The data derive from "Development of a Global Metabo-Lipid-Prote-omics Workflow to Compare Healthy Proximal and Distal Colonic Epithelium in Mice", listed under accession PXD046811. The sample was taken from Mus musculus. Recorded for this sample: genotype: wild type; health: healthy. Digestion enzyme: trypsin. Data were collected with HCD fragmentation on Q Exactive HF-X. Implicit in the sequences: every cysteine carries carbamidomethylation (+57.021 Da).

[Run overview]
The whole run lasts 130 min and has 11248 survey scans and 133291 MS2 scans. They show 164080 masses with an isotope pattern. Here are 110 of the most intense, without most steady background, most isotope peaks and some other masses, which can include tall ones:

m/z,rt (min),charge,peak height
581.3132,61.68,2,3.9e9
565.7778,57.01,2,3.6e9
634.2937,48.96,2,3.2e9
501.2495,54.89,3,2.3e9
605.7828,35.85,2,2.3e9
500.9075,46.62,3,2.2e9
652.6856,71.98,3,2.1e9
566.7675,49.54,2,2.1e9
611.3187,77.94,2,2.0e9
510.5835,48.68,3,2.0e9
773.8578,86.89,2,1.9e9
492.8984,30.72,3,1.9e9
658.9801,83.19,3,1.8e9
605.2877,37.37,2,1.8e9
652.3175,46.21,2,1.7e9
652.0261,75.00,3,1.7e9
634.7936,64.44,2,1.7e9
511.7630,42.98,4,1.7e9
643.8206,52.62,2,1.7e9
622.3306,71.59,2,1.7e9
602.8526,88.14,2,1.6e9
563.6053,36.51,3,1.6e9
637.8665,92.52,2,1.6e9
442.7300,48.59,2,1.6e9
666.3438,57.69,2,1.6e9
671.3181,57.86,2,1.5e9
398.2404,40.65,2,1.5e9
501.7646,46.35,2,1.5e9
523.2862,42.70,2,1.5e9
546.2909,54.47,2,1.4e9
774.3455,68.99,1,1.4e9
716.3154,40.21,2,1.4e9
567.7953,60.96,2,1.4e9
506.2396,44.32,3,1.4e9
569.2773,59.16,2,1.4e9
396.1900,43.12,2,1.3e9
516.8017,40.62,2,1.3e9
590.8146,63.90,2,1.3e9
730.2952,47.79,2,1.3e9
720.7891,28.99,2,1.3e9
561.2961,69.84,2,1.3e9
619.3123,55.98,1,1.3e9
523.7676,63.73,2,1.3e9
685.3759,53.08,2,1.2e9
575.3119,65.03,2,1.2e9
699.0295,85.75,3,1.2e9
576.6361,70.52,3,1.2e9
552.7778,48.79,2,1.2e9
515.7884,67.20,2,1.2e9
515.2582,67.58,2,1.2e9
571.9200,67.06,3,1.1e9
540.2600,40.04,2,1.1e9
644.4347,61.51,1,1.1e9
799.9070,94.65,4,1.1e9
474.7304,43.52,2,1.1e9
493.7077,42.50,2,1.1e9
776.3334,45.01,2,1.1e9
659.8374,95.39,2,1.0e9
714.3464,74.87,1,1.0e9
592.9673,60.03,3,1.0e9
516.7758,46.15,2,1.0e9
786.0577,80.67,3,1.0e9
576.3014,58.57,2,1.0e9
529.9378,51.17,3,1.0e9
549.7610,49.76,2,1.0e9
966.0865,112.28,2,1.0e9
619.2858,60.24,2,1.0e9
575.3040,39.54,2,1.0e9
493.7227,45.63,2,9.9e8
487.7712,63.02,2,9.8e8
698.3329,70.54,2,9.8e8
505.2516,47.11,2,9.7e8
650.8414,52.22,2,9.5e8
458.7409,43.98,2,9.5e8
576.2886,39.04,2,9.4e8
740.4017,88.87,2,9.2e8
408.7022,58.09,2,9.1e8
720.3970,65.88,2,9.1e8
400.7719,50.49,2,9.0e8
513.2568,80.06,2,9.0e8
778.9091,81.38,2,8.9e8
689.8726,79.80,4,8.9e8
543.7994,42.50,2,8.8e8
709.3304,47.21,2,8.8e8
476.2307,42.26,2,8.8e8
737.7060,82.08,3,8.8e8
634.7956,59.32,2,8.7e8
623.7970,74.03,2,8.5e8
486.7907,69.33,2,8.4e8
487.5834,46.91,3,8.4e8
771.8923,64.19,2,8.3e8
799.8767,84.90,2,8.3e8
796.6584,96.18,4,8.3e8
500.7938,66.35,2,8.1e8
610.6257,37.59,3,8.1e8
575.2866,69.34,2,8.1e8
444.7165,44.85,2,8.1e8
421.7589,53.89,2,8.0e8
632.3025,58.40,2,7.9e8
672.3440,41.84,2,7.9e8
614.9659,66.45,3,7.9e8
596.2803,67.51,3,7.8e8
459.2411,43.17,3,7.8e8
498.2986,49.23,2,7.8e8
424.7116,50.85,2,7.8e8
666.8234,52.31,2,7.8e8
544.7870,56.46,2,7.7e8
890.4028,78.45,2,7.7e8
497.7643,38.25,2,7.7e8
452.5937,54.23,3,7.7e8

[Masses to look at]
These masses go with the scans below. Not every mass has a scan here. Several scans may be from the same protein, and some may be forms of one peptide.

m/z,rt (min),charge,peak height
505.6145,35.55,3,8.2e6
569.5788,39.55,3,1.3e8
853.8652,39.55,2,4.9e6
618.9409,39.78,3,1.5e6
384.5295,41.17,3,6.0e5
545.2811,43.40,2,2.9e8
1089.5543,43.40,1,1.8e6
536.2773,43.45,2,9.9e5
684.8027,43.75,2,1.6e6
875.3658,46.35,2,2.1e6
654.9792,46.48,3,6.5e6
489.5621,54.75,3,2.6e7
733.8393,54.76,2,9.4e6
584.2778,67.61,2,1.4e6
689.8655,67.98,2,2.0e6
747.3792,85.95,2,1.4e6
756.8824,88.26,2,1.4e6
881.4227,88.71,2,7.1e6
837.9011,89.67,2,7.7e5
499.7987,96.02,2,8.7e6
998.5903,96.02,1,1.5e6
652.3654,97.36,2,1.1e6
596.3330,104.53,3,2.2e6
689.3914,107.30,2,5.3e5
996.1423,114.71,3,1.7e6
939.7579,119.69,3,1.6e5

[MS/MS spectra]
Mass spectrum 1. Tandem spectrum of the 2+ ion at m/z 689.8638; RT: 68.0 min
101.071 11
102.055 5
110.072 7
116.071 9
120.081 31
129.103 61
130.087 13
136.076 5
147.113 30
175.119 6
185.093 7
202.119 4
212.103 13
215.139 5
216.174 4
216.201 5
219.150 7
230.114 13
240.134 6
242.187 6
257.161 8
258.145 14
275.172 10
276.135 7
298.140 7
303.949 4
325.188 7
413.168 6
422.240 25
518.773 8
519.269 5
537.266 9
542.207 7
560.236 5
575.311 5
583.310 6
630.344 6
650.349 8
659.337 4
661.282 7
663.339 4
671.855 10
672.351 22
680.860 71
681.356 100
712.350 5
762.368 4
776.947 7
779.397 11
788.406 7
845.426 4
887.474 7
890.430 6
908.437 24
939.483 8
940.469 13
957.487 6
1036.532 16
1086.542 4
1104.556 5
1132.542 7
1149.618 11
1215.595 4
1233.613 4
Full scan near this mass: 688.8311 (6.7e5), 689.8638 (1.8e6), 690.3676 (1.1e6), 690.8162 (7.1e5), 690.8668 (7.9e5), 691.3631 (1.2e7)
Best hit: QTLKEELDFQK
Chance of being right: 0.99
What each peak is: 101.071 (a1); 102.055 (immonium E); 120.081 (immonium F); 129.103 (y1-H2O); 130.087 (y1-NH3); 147.113 (y1); 202.119 (a2); 212.103 (b2-H2O); 215.139 (internal-TL); 230.114 (b2); 242.187 (internal-LK); 257.161 (y2-H2O); 258.145 (y2-NH3); 275.172 (y2); 276.135 (internal-FQ); 325.188 (b3-H2O); 422.240 (y3); 518.773 (y8²⁺); 537.266 (y4); 575.311 (y9²⁺); 583.310 (b5-NH3); 650.349 (y5); 680.860 (precursor-H2O²⁺); 681.356 (precursor-NH3²⁺); 712.350 (b6-NH3); 762.368 (y6-NH3); 779.397 (y6); 890.430 (y7-H2O); 908.437 (y7); 939.483 (b8-H2O); 940.469 (b8-NH3); 957.487 (b8); 1036.532 (y8); 1086.542 (b9-H2O); 1104.556 (b9); 1149.618 (y9); 1215.595 (b10-NH3)

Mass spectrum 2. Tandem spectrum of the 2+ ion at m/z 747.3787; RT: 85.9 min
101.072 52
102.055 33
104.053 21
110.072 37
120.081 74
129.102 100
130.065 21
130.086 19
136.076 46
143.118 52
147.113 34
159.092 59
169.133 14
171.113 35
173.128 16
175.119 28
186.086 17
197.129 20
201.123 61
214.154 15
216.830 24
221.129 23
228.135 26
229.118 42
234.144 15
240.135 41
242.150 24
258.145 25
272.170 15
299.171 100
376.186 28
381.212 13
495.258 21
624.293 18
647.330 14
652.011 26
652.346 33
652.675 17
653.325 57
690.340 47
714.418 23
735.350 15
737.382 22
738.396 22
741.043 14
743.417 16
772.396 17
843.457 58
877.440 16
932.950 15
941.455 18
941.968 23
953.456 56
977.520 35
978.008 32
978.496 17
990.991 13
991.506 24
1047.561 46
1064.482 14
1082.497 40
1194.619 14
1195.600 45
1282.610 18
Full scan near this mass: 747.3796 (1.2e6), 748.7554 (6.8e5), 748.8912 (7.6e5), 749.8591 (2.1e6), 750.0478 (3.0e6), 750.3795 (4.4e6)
Best hit: AVQLESELENFSK
Chance of being right: 0.99
What each peak is: 101.072 (immonium Q); 102.055 (immonium E); 120.081 (immonium F); 129.102 (y1-H2O); 130.086 (y1-NH3); 143.118 (a2); 147.113 (y1); 171.113 (b2); 234.144 (y2); 299.171 (b3); 381.212 (y3); 495.258 (y4); 624.293 (y5); 653.325 (y11-H2O²⁺); 737.382 (y6); 953.456 (y8); 1064.482 (y9-H2O); 1082.497 (y9); 1195.600 (y10)

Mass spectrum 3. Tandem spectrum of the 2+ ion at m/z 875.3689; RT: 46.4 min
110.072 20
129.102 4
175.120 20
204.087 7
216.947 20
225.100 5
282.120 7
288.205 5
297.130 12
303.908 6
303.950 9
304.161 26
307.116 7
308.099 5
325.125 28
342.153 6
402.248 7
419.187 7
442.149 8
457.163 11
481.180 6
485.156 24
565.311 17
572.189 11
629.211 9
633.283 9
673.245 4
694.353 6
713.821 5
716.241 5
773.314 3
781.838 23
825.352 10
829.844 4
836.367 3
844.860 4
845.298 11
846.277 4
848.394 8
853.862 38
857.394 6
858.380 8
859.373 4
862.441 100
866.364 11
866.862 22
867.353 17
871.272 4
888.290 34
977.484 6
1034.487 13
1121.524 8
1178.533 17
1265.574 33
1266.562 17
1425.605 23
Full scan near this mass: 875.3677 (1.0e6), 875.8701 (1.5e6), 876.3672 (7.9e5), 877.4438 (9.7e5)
Best hit: (+43.01)-GSHCSGSGDPAEYNLR
Chance of being right: 0.90
What each peak is: 110.072 (immonium H); 175.120 (y1); 225.100 (internal-SH); 288.205 (y2); 297.130 (a3); 307.116 (b3-H2O); 325.125 (b3); 402.248 (y3); 442.149 (internal-HCSG); 457.163 (a4); 485.156 (b4); 565.311 (y4); 572.189 (b5); 629.211 (b6); 694.353 (y5); 716.241 (b7); 773.314 (y14-NH3²⁺); 781.838 (y14²⁺); 825.352 (y15²⁺); 862.441 (y7); 866.364 (precursor-H2O²⁺); 866.862 (precursor-NH3²⁺); 888.290 (b9); 1034.487 (y9); 1121.524 (y10); 1178.533 (y11); 1265.574 (y12); 1425.605 (y13)

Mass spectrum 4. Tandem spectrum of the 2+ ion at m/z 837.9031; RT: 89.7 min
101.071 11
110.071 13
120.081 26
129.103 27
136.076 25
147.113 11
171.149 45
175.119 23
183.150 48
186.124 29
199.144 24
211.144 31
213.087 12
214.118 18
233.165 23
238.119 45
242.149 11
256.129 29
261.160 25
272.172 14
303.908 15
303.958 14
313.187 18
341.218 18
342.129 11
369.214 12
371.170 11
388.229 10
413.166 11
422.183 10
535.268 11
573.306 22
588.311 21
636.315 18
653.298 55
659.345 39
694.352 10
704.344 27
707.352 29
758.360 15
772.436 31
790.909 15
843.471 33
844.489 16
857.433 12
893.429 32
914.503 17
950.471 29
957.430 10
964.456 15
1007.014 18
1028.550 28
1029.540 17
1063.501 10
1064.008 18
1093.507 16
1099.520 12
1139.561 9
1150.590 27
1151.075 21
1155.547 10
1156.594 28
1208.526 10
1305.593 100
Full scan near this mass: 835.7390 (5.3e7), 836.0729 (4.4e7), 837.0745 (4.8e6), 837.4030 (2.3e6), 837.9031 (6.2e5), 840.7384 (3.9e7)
Best hit: ASPLPDEAWATLSCR picked at isotope +1
Chance of being right: 0.99
What each peak is: 175.119 (y1); 238.119 (b3-H2O); 256.129 (b3); 341.218 (a4); 342.129 (internal-PDE); 369.214 (b4); 413.166 (internal-PDEA); 422.183 (y3); 535.268 (y4); 636.315 (y5); 653.298 (y11²⁺); 707.352 (y6); 758.360 (y13²⁺); 893.429 (y7); 964.456 (y8); 1093.507 (y9); 1208.526 (y10); 1305.593 (y11)

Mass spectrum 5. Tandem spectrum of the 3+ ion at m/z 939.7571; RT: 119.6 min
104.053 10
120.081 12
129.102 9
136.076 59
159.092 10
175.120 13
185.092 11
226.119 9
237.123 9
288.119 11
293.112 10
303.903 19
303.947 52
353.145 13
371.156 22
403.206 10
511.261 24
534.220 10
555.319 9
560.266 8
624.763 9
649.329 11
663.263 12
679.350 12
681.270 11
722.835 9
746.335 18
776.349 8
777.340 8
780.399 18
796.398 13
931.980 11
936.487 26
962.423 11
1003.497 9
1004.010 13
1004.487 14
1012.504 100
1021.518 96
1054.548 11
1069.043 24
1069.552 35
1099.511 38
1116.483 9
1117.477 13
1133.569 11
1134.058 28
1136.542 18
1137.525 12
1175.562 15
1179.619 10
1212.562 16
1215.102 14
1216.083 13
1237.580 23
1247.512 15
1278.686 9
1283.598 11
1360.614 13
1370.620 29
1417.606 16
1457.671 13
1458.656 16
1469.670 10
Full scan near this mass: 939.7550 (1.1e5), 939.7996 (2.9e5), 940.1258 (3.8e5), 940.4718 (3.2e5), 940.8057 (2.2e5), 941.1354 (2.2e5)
Best hit: LDWSHNFTN(+0.98)MLGYTDPQFTELMR
Chance of being right: 0.50
Alternatives: LDWSHN(+0.98)FTNMLGYTDPQFTELMR (0.35)
What each peak is, taking the likeliest candidate: 104.053 (immonium M); 120.081 (immonium F); 136.076 (immonium Y); 159.092 (immonium W); 175.120 (y1); 511.261 (y8²⁺); 560.266 (y9-NH3²⁺); 649.329 (y5); 796.398 (y6); 1003.497 (y8-H2O); 1004.487 (y8-NH3); 1021.518 (y8); 1116.483 (b9); 1136.542 (y9); 1237.580 (y10); 1247.512 (b10); 1360.614 (b11); 1417.606 (b12); 1457.671 (y12)

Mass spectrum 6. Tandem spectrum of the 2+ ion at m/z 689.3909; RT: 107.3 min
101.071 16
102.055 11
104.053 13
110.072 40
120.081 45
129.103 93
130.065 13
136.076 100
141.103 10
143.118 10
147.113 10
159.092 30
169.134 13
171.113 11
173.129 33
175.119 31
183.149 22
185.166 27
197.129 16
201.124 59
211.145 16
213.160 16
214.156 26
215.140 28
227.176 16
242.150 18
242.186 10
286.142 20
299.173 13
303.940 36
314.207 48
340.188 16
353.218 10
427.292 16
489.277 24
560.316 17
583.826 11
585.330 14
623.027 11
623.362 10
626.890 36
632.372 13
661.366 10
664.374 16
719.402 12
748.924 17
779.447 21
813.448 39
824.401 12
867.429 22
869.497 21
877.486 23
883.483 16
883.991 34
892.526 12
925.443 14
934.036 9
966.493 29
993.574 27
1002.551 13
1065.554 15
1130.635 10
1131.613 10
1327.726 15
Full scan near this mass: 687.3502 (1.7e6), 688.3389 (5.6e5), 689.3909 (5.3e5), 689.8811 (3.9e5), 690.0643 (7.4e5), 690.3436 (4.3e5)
Best hit: DLGVTIFIVSTGR
Chance of being right: 0.99
What each peak is: 120.081 (immonium F); 175.119 (y1); 201.124 (a2); 286.142 (b3); 623.362 (y12-NH3²⁺); 632.372 (y6); 779.447 (y7); 892.526 (y8); 993.574 (y9)

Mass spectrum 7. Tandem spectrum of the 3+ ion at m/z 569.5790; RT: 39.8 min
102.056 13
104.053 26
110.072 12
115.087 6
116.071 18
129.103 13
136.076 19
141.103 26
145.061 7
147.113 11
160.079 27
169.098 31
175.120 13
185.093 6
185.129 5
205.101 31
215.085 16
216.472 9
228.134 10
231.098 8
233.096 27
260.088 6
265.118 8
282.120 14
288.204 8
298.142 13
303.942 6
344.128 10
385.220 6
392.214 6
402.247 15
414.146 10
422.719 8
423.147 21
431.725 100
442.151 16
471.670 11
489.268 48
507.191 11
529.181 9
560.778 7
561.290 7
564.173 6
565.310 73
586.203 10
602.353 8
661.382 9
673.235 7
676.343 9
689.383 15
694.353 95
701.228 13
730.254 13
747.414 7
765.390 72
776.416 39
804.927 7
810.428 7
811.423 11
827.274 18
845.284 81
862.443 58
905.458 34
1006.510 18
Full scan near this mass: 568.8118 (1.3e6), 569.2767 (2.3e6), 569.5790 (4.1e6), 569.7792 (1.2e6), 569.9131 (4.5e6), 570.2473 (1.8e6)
Relative to scan 3, the neutral mass is about 43.01 Da lighter. The peaks in common include that scan's y1, y2, y3, y4, y5 and y7. Moved by the same mass: scan 3's b3 to 282.120, b4 to 442.151, b5 to 529.181, b6 to 586.203, b7 to 673.235.
Best hit: GSHCSGSGDPAEYNLR
Chance of being right: 0.99
What each peak is: 102.056 (immonium E); 110.072 (immonium H); 136.076 (immonium Y); 141.103 (internal-PA-CO); 145.061 (b2); 169.098 (internal-PA); 175.120 (y1); 228.134 (internal-NL); 260.088 (internal-SGD); 282.120 (b3); 288.204 (y2); 298.142 (internal-PAE); 385.220 (y3-NH3); 402.247 (y3); 414.146 (b9-H2O²⁺); 422.719 (y7-H2O²⁺); 423.147 (b9²⁺); 431.725 (y7²⁺); 442.151 (b4); 471.670 (b10²⁺); 507.191 (b11²⁺); 529.181 (b5); 565.310 (y4); 586.203 (b6); 673.235 (b7); 676.343 (y5-H2O); 694.353 (y5); 730.254 (b8); 765.390 (y6); 827.274 (b9-H2O); 845.284 (b9); 862.443 (y7)
Another precursor seems to contribute: MTESSLPSASK, charge 2, m/z 569.28; its peaks: 147.113 (y1); 233.096 (b2); 392.214 (y4); 489.268 (y5); 602.353 (y6); 689.383 (y7); 776.416 (y8); 905.458 (y9); 1006.510 (y10)

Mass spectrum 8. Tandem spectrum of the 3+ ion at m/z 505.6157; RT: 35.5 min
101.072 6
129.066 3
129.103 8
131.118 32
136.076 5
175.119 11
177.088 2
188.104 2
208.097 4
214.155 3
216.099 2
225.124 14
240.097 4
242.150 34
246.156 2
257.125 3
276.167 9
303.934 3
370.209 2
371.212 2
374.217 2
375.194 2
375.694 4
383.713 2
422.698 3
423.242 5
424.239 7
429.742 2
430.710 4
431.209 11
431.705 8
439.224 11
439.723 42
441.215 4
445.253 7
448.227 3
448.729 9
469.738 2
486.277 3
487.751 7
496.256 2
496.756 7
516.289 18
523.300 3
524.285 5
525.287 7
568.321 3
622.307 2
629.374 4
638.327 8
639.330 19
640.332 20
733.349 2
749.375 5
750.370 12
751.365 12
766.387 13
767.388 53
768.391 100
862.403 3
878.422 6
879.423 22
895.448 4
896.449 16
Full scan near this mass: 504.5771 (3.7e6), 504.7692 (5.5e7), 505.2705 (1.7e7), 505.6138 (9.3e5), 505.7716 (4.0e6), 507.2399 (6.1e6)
Best hit: NTKKEGDLLAAQAR
Chance of being right: 0.90
What each peak is: 101.072 (immonium Q); 175.119 (y1); 188.104 (a2); 216.099 (b2); 246.156 (y2); 374.217 (y3); 445.253 (y4); 516.289 (y5); 629.374 (y6)
Another precursor seems to contribute: IQQNTFTR, charge 2, m/z 504.27; its peaks: 242.150 (b2); 276.167 (y2); 370.209 (b3); 524.285 (y4); 638.327 (y5); 766.387 (y6)

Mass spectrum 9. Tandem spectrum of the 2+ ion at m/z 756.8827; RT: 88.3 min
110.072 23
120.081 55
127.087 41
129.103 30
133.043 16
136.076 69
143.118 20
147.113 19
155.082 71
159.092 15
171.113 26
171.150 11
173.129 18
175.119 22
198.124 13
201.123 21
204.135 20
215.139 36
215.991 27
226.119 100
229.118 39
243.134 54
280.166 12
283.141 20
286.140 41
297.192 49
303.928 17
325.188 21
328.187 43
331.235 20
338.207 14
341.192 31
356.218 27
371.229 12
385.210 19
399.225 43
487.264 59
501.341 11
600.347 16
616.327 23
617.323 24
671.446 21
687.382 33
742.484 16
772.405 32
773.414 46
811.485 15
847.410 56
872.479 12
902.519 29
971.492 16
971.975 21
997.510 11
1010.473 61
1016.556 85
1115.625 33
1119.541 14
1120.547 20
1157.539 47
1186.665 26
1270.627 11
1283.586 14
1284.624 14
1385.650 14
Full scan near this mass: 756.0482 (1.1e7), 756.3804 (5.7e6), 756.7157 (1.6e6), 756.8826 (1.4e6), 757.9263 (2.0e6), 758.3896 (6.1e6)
Best hit: ELLFYCSLPQSR
Chance of being right: 0.99
What each peak is: 120.081 (immonium F); 133.043 (immonium C(cam)); 136.076 (immonium Y); 175.119 (y1); 215.139 (a2); 243.134 (b2); 338.207 (b3-H2O); 356.218 (b3); 487.264 (y4); 600.347 (y5); 687.382 (y6); 847.410 (y7); 1010.473 (y8); 1157.539 (y9); 1270.627 (y10)
Another precursor seems to contribute: IDVAVNCAGIAVAIK, charge 2, m/z 757.43; its peaks: 147.113 (y1); 229.118 (b2); 328.187 (b3); 331.235 (y3); 399.225 (b4); 501.341 (y5); 671.446 (y7); 742.484 (y8); 902.519 (y9); 1016.556 (y10); 1115.625 (y11); 1186.665 (y12)

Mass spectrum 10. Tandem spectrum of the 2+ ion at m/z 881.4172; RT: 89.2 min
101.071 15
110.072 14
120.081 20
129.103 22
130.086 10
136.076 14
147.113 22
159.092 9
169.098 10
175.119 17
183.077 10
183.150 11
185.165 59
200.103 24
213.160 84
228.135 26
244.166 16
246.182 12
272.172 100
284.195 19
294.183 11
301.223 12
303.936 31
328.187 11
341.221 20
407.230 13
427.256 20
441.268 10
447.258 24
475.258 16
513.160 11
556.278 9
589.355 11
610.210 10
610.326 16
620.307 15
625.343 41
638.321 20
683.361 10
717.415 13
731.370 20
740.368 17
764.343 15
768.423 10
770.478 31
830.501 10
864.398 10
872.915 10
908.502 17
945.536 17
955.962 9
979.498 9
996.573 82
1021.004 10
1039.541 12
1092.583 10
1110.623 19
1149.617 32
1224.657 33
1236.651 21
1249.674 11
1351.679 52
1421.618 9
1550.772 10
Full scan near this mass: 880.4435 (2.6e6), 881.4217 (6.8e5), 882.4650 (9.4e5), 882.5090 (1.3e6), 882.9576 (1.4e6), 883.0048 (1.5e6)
Best hit: (-17.03)-QNGDDPLMTYRFPPK
Chance of being right: 0.99
What each peak is: 101.071 (immonium Q); 120.081 (immonium F); 129.103 (y1-H2O); 130.086 (y1-NH3); 136.076 (immonium Y); 147.113 (y1); 244.166 (y2); 341.221 (y3); 513.160 (b5); 610.210 (b6); 625.343 (y10²⁺); 731.370 (y12-H2O²⁺); 740.368 (y12²⁺); 872.915 (precursor-NH3²⁺); 908.502 (y7); 1039.541 (y8); 1249.674 (y10); 1421.618 (b12)

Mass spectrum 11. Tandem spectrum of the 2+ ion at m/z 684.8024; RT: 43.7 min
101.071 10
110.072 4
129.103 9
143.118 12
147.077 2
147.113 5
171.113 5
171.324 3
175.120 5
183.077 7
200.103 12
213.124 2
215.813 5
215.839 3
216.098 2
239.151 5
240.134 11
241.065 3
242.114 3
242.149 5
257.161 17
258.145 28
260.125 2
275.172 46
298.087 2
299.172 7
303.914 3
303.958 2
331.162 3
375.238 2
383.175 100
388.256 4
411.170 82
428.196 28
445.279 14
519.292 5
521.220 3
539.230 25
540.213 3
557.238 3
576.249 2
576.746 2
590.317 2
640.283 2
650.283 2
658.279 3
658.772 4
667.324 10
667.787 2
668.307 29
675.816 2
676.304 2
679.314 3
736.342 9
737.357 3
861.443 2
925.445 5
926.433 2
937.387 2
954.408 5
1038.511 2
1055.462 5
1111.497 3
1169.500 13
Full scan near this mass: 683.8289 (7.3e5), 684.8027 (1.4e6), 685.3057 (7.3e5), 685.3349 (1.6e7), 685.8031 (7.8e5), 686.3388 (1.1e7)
Best hit: AQNTW(+31.99)GCGSSLR
Chance of being right: 0.40
What each peak is: 101.071 (immonium Q); 175.120 (y1); 183.077 (b2-NH3); 200.103 (b2); 331.162 (y6-H2O²⁺); 375.238 (y3); 519.292 (y5); 576.249 (y10-H2O²⁺); 576.746 (y10-NH3²⁺); 640.283 (y11-H2O²⁺); 679.314 (y6); 736.342 (y7); 937.387 (y8-NH3); 954.408 (y8); 1055.462 (y9); 1169.500 (y10)

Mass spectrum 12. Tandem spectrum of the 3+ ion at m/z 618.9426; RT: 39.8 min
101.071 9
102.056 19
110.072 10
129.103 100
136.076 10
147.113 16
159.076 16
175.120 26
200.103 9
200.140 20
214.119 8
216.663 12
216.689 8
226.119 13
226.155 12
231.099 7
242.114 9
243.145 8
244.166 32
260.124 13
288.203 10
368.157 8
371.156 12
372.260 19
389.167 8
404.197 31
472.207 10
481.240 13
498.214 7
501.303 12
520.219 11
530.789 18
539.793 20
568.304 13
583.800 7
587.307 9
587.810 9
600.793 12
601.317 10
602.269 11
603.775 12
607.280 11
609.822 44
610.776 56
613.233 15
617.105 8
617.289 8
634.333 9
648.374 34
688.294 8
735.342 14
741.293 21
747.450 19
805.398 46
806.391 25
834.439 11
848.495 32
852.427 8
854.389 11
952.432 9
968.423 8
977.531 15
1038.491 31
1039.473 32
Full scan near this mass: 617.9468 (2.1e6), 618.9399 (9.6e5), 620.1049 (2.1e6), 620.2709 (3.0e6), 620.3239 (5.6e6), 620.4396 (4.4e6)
Best hit: NKSNEDQSM(+15.99)GNW(+31.99)QIR
Chance of being right: 0.40
What each peak is: 101.071 (immonium Q); 102.056 (immonium E); 175.120 (y1); 226.119 (b2-NH3); 243.145 (b2); 288.203 (y2); 634.333 (y4); 688.294 (b6); 805.398 (y6); 952.432 (y7); 1039.473 (y8)

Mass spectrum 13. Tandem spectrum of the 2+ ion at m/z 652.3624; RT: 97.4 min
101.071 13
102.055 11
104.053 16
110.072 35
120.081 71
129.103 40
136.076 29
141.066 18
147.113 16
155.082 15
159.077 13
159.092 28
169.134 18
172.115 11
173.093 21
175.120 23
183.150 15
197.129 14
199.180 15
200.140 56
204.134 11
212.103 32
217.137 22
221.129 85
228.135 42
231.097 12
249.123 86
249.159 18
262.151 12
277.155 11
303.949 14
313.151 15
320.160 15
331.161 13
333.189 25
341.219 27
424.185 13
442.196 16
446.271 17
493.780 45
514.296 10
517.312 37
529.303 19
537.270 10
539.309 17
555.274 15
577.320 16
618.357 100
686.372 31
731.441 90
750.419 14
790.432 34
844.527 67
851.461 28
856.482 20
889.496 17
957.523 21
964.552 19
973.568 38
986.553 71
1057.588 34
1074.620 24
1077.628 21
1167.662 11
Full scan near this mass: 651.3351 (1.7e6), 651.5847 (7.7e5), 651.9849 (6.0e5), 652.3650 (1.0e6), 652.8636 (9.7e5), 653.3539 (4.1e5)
Best hit: GTATELLTALASR
Chance of being right: 0.99
What each peak is: 102.055 (immonium E); 141.066 (b2-H2O); 159.077 (b2); 175.120 (y1); 212.103 (b3-H2O); 262.151 (y2); 313.151 (b4-H2O); 331.161 (b4); 333.189 (y3); 442.196 (b5-H2O); 446.271 (y4); 517.312 (y5); 529.303 (y10-NH3²⁺); 555.274 (b6-H2O); 618.357 (y6); 686.372 (b7); 731.441 (y7); 844.527 (y8); 973.568 (y9); 1057.588 (y10-NH3); 1074.620 (y10)

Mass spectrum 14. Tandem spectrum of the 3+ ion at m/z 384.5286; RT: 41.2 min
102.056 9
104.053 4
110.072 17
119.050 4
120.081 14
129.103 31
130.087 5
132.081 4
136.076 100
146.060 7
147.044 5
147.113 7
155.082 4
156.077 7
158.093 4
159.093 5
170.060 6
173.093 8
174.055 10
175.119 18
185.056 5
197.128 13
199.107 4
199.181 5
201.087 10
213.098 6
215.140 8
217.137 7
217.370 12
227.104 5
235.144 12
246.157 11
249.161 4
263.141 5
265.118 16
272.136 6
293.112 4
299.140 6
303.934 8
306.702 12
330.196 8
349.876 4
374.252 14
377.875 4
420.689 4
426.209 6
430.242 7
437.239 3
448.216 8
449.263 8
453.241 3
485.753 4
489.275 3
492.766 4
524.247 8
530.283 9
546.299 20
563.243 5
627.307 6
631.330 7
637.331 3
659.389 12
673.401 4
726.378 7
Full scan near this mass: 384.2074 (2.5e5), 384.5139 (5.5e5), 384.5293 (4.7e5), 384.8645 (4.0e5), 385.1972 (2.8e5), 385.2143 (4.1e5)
Best hit: YEAELGDARK
Chance of being right: 0.99
What each peak is: 102.056 (immonium E); 129.103 (y1-H2O); 130.087 (y1-NH3); 136.076 (immonium Y); 147.113 (y1); 265.118 (a2); 293.112 (b2); 330.196 (y6²⁺); 374.252 (y3); 430.242 (y8²⁺); 485.753 (y9-H2O²⁺); 489.275 (y4); 546.299 (y5); 659.389 (y6)

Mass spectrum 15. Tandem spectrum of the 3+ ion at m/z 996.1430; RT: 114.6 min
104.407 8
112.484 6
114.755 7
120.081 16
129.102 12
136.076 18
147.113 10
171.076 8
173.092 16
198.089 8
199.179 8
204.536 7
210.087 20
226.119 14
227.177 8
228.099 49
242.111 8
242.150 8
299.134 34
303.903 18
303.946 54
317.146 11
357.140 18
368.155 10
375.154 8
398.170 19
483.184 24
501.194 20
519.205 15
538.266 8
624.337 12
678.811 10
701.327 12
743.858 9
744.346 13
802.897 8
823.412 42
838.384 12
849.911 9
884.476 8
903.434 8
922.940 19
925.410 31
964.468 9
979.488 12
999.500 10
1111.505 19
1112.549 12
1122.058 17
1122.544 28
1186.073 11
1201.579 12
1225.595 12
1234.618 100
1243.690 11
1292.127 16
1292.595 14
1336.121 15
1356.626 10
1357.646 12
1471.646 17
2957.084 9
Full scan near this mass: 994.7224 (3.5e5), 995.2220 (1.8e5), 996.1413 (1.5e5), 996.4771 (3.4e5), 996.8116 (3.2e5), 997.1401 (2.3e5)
Best hit: GSTASDPQGDLLFLLDSSASVSHYEFSR
Chance of being right: 0.99
What each peak is: 120.081 (immonium F); 136.076 (immonium Y); 173.092 (internal-TA); 199.179 (internal-LL-CO); 226.119 (internal-PQ); 227.177 (internal-LL); 228.099 (b3-H2O); 299.134 (b4-H2O); 317.146 (b4); 375.154 (internal-TASD); 398.170 (internal-DPQG); 501.194 (b6-H2O); 519.205 (b6); 538.266 (y4); 624.337 (internal-PQGDLL); 678.811 (y12²⁺); 701.327 (y5); 838.384 (y6); 922.940 (y16²⁺); 925.410 (y7); 979.488 (y17²⁺); 1111.505 (y9); 1122.058 (y20²⁺); 1186.073 (y21²⁺); 1225.595 (y22-H2O²⁺); 1234.618 (y22²⁺); 1292.127 (y23²⁺); 1356.626 (y12); 1471.646 (y13)

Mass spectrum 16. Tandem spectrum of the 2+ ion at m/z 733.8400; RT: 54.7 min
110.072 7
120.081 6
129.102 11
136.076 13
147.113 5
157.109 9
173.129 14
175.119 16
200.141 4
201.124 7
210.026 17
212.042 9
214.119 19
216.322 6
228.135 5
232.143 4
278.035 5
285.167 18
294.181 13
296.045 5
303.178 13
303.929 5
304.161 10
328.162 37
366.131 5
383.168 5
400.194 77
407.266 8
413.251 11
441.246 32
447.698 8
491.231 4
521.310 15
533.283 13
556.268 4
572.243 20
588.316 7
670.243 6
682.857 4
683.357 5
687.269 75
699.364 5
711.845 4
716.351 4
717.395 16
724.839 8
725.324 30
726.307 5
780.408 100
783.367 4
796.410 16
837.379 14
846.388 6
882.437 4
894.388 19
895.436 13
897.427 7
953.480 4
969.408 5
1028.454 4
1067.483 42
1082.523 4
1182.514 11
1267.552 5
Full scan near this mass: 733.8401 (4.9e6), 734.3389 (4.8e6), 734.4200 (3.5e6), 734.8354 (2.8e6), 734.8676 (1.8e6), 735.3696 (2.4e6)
Best hit: RQN(+0.98)GDDPLMTYR
Chance of being right: 0.99
What each peak is: 136.076 (immonium Y); 157.109 (y1-H2O); 175.119 (y1); 285.167 (b2); 383.168 (b3-NH3); 400.194 (b3); 572.243 (b5); 670.243 (b6-NH3); 683.357 (y5); 687.269 (b6); 724.839 (precursor-H2O²⁺); 725.324 (precursor-NH3²⁺); 780.408 (y6); 895.436 (y7); 1028.454 (b9); 1067.483 (y9); 1182.514 (y10)

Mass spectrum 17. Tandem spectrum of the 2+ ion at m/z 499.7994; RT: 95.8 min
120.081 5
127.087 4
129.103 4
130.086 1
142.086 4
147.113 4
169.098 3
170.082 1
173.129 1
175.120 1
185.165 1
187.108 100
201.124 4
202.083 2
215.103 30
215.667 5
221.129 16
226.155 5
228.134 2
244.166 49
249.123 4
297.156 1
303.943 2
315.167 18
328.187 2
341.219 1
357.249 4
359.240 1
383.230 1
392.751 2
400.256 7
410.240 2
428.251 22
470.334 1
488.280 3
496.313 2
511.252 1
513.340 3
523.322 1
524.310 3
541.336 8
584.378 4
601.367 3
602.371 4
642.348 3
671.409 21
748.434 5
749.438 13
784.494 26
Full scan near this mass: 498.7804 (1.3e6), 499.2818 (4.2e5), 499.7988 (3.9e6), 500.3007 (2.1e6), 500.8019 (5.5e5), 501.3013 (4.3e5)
Best hit: DVLSNLIPK
Chance of being right: 0.99
What each peak is: 129.103 (y1-H2O); 130.086 (y1-NH3); 147.113 (y1); 173.129 (internal-LS-CO); 187.108 (a2); 201.124 (internal-LS); 202.083 (internal-SN); 215.103 (b2); 226.155 (y2-H2O); 228.134 (internal-NL); 244.166 (y2); 297.156 (internal-LSN-H2O); 315.167 (internal-LSN); 328.187 (b3); 341.219 (internal-NLI); 357.249 (y3); 392.751 (y7²⁺); 428.251 (internal-LSNL); 470.334 (y4); 511.252 (b5-H2O); 584.378 (y5); 642.348 (b6); 671.409 (y6); 784.494 (y7)
Another precursor seems to contribute: TFFLEALR, charge 2, m/z 498.78; its peaks: 175.120 (y1); 249.123 (b2); 359.240 (y3); 488.280 (y4); 601.367 (y5); 748.434 (y6)

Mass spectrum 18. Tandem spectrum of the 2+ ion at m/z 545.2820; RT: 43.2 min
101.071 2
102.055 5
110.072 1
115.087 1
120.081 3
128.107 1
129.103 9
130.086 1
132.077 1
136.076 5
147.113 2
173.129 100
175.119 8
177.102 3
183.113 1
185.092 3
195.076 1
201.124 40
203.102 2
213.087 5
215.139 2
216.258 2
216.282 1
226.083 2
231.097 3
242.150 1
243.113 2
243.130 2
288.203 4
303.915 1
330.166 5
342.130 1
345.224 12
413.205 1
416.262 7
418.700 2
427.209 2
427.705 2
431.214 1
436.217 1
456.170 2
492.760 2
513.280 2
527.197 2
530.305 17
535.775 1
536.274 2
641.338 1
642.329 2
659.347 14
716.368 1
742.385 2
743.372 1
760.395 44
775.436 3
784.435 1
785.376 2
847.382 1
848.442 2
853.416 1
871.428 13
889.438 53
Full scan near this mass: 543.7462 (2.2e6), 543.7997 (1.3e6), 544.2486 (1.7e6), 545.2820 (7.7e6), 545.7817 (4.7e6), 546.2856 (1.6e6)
Best hit: SLETENAGLR
Chance of being right: 0.99
What each peak is: 102.055 (immonium E); 173.129 (a2); 175.119 (y1); 183.113 (b2-H2O); 201.124 (b2); 203.102 (internal-ET-CO); 213.087 (internal-ET-H2O); 231.097 (internal-ET); 242.150 (internal-AGL); 288.203 (y2); 330.166 (b3); 345.224 (y3); 413.205 (b4-H2O); 416.262 (y4); 431.214 (b4); 436.217 (y8-H2O²⁺); 492.760 (y9-H2O²⁺); 513.280 (y5-NH3); 530.305 (y5); 536.274 (precursor-H2O²⁺); 641.338 (y6-H2O); 659.347 (y6); 742.385 (y7-H2O); 743.372 (y7-NH3); 760.395 (y7); 871.428 (y8-H2O); 889.438 (y8)

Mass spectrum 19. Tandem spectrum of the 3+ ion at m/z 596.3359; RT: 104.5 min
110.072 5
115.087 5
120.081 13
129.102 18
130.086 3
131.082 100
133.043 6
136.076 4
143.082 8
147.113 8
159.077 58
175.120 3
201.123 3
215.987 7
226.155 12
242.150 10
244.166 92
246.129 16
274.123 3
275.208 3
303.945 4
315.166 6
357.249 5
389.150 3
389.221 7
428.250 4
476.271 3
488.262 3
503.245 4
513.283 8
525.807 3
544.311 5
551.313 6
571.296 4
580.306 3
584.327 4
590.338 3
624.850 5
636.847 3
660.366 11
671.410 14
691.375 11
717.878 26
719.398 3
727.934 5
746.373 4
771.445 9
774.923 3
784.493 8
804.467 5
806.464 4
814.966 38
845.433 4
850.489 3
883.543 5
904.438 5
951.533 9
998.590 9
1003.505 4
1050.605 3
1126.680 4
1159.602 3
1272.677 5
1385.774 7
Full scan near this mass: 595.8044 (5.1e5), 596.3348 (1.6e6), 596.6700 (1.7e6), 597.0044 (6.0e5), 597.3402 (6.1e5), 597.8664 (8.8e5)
Relative to scan 17, the neutral mass is about 788.40 Da heavier. Shared peaks include scan 17's y1, y2, y3, y6 and y7. Shifted by that mass: scan 17's b2 to 1003.505 (b10 here).
Best hit: SASSTNLKDVLSNLIPK
Chance of being right: 0.99
What each peak is: 129.102 (y1-H2O); 130.086 (y1-NH3); 131.082 (a2); 147.113 (y1); 159.077 (b2); 201.123 (internal-LS); 226.155 (y2-H2O); 244.166 (y2); 315.166 (internal-LSN); 357.249 (y3); 428.250 (internal-LSNL); 590.338 (precursor-H2O³⁺); 671.410 (y6); 727.934 (y13²⁺); 771.445 (y14²⁺); 784.493 (y7); 814.966 (y15²⁺); 850.489 (y16²⁺); 904.438 (b9); 998.590 (y9); 1003.505 (b10); 1126.680 (y10)

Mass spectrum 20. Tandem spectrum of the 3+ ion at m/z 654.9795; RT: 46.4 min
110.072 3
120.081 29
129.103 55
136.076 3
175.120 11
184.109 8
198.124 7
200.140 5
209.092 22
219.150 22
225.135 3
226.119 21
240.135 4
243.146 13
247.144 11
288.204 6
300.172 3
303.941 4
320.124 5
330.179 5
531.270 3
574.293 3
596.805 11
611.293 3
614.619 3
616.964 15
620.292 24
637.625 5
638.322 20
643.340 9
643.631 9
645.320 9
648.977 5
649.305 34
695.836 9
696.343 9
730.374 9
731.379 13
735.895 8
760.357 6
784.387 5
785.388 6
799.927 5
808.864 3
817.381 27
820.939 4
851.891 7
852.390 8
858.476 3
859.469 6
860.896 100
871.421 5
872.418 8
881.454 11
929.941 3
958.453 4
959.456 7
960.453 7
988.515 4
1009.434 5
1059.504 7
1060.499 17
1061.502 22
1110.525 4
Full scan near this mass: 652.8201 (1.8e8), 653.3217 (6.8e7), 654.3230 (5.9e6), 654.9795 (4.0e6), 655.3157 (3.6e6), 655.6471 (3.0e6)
Best hit: NKSNEDQSMGNWQIRR
Chance of being right: 0.90
What each peak is: 175.120 (y1); 225.135 (b2-H2O); 226.119 (b2-NH3); 243.146 (b2); 330.179 (b3); 574.293 (y9²⁺); 616.964 (y15³⁺); 638.322 (y10²⁺); 648.977 (precursor-H2O³⁺); 649.305 (precursor-NH3³⁺); 695.836 (y11²⁺); 696.343 (y11²⁺+i); 760.357 (y12²⁺); 808.864 (y13-NH3²⁺); 817.381 (y13²⁺); 851.891 (y14-H2O²⁺); 852.390 (y14-NH3²⁺); 860.896 (y14²⁺)

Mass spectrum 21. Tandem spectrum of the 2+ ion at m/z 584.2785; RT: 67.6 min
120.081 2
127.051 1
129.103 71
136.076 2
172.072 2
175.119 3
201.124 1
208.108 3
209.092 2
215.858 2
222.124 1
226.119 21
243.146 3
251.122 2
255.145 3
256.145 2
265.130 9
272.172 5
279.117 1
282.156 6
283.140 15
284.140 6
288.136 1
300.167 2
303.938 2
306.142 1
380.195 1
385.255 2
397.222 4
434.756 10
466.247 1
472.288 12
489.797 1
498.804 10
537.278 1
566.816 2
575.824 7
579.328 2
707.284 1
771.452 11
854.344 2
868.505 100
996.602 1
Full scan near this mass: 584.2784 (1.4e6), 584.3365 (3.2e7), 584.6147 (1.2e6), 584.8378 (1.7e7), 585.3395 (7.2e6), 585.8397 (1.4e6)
Best hit: LSIFCEQDR
Chance of being right: 0.90
What each peak is: 120.081 (immonium F); 175.119 (y1); 201.124 (b2); 707.284 (y5); 854.344 (y6)
Another precursor seems to contribute: GNKPWISLPR, charge 2, m/z 584.34; its peaks: 172.072 (b2); 272.172 (y2); 300.167 (b3); 385.255 (y3); 397.222 (b4); 472.288 (y4); 771.452 (y6); 868.505 (y7); 996.602 (y8)

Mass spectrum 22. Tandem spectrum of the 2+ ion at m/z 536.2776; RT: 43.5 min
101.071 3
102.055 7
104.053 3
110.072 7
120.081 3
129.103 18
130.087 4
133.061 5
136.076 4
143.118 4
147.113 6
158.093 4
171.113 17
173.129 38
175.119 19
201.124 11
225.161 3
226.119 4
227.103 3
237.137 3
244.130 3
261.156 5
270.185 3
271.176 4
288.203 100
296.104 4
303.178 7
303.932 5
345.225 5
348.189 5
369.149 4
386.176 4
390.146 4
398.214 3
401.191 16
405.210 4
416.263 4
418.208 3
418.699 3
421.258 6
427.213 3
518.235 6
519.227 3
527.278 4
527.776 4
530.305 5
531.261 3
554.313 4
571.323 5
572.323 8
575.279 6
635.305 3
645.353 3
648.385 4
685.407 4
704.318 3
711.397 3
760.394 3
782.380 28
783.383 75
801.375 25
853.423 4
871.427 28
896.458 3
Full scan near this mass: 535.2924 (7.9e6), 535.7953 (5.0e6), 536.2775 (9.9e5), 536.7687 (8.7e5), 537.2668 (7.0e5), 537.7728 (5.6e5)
Relative to scan 18, this peptide measures about 18.01 Da lighter. The peaks in common include that scan's b2, y1, y2, y3, y4, y5 and y7. Moved by the same mass: that scan's y8 to 871.427.
Best hit: SLE(-18.01)TENAGLR
Chance of being right: 0.70
Alternatives: SLET(-18.01)ENAGLR (0.10); SLETE(-18.01)NAGLR (0.05)
What each peak is, taking the likeliest candidate: 102.055 (immonium E); 158.093 (y1-NH3); 173.129 (a2); 175.119 (y1); 201.124 (b2); 271.176 (y2-NH3); 288.203 (y2); 345.225 (y3); 416.263 (y4); 427.213 (y8-H2O²⁺); 530.305 (y5); 760.394 (y7); 853.423 (y8-H2O); 871.427 (y8)

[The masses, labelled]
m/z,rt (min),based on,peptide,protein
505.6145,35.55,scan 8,NTKKEGDLLAAQAR,Lmna
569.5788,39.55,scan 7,GSHCSGSGDPAEYNLR,Lmna
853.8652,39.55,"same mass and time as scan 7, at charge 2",GSHCSGSGDPAEYNLR,Lmna
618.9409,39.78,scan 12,NKSNEDQSM(+15.99)GNW(+31.99)QIR (only a guess),"Lmna, if the peptide is right"
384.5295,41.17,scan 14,YEAELGDARK,Lmna
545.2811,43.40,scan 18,SLETENAGLR,Lmna
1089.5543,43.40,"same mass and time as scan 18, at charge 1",SLETENAGLR,Lmna
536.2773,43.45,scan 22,SLE(-18.01)TENAGLR (site uncertain),Lmna
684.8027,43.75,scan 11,AQNTW(+31.99)GCGSSLR (only a guess),"Lmna, if the peptide is right"
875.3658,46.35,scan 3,(+43.01)-GSHCSGSGDPAEYNLR,Lmna
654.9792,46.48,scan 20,NKSNEDQSMGNWQIRR,Lmna
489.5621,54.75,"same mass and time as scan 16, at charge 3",RQN(+0.98)GDDPLMTYR,Lmna
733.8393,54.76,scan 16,RQN(+0.98)GDDPLMTYR,Lmna
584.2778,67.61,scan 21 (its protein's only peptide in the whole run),LSIFCEQDR,Plekha7 (rests on one peptide)
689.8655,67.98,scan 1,QTLKEELDFQK,Lmna
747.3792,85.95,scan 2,AVQLESELENFSK,Mfn1
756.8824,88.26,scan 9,ELLFYCSLPQSR,Snta1
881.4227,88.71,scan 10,(-17.03)-QNGDDPLMTYRFPPK,Lmna
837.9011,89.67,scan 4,ASPLPDEAWATLSCR picked at isotope +1,Fbxl8
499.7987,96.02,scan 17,DVLSNLIPK,Cs
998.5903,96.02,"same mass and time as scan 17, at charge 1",DVLSNLIPK,Cs
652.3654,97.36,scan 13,GTATELLTALASR,Fbxl8
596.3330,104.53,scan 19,SASSTNLKDVLSNLIPK,Cs
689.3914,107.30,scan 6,DLGVTIFIVSTGR,Vwa1
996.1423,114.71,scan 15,GSTASDPQGDLLFLLDSSASVSHYEFSR,Vwa1
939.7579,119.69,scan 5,LDWSHNFTN(+0.98)MLGYTDPQFTELMR (site uncertain),Cs

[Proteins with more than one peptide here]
- Scans 1, 3, 7, 8, 10, 14, 16, 18, 20 and 22: 8 peptides of Prelamin-A/C (Lmna, P48678). These scans cover residues 51-60, 81-90, 120-133, 198-208, 456-486 and 569-584 of its 665 residues. Scans 11 and 12 may belong here too.
- Scans 4 and 13: 2 peptides of F-box/LRR-repeat protein 8 (Fbxl8, Q8CIG9). These scans cover residues 87-99 and 234-248 of its 374 residues.
- Scans 5, 17 and 19: 3 peptides of Citrate synthase, mitochondrial (Cs, Q9CZU6). These scans cover residues 27-43 and 234-256 of its 464 residues.
- Scans 6 and 15: 2 peptides of von Willebrand factor A domain-containing protein 1 (Vwa1, Q8R2Z5). These scans cover residues 25-52 and 160-172 of its 415 residues.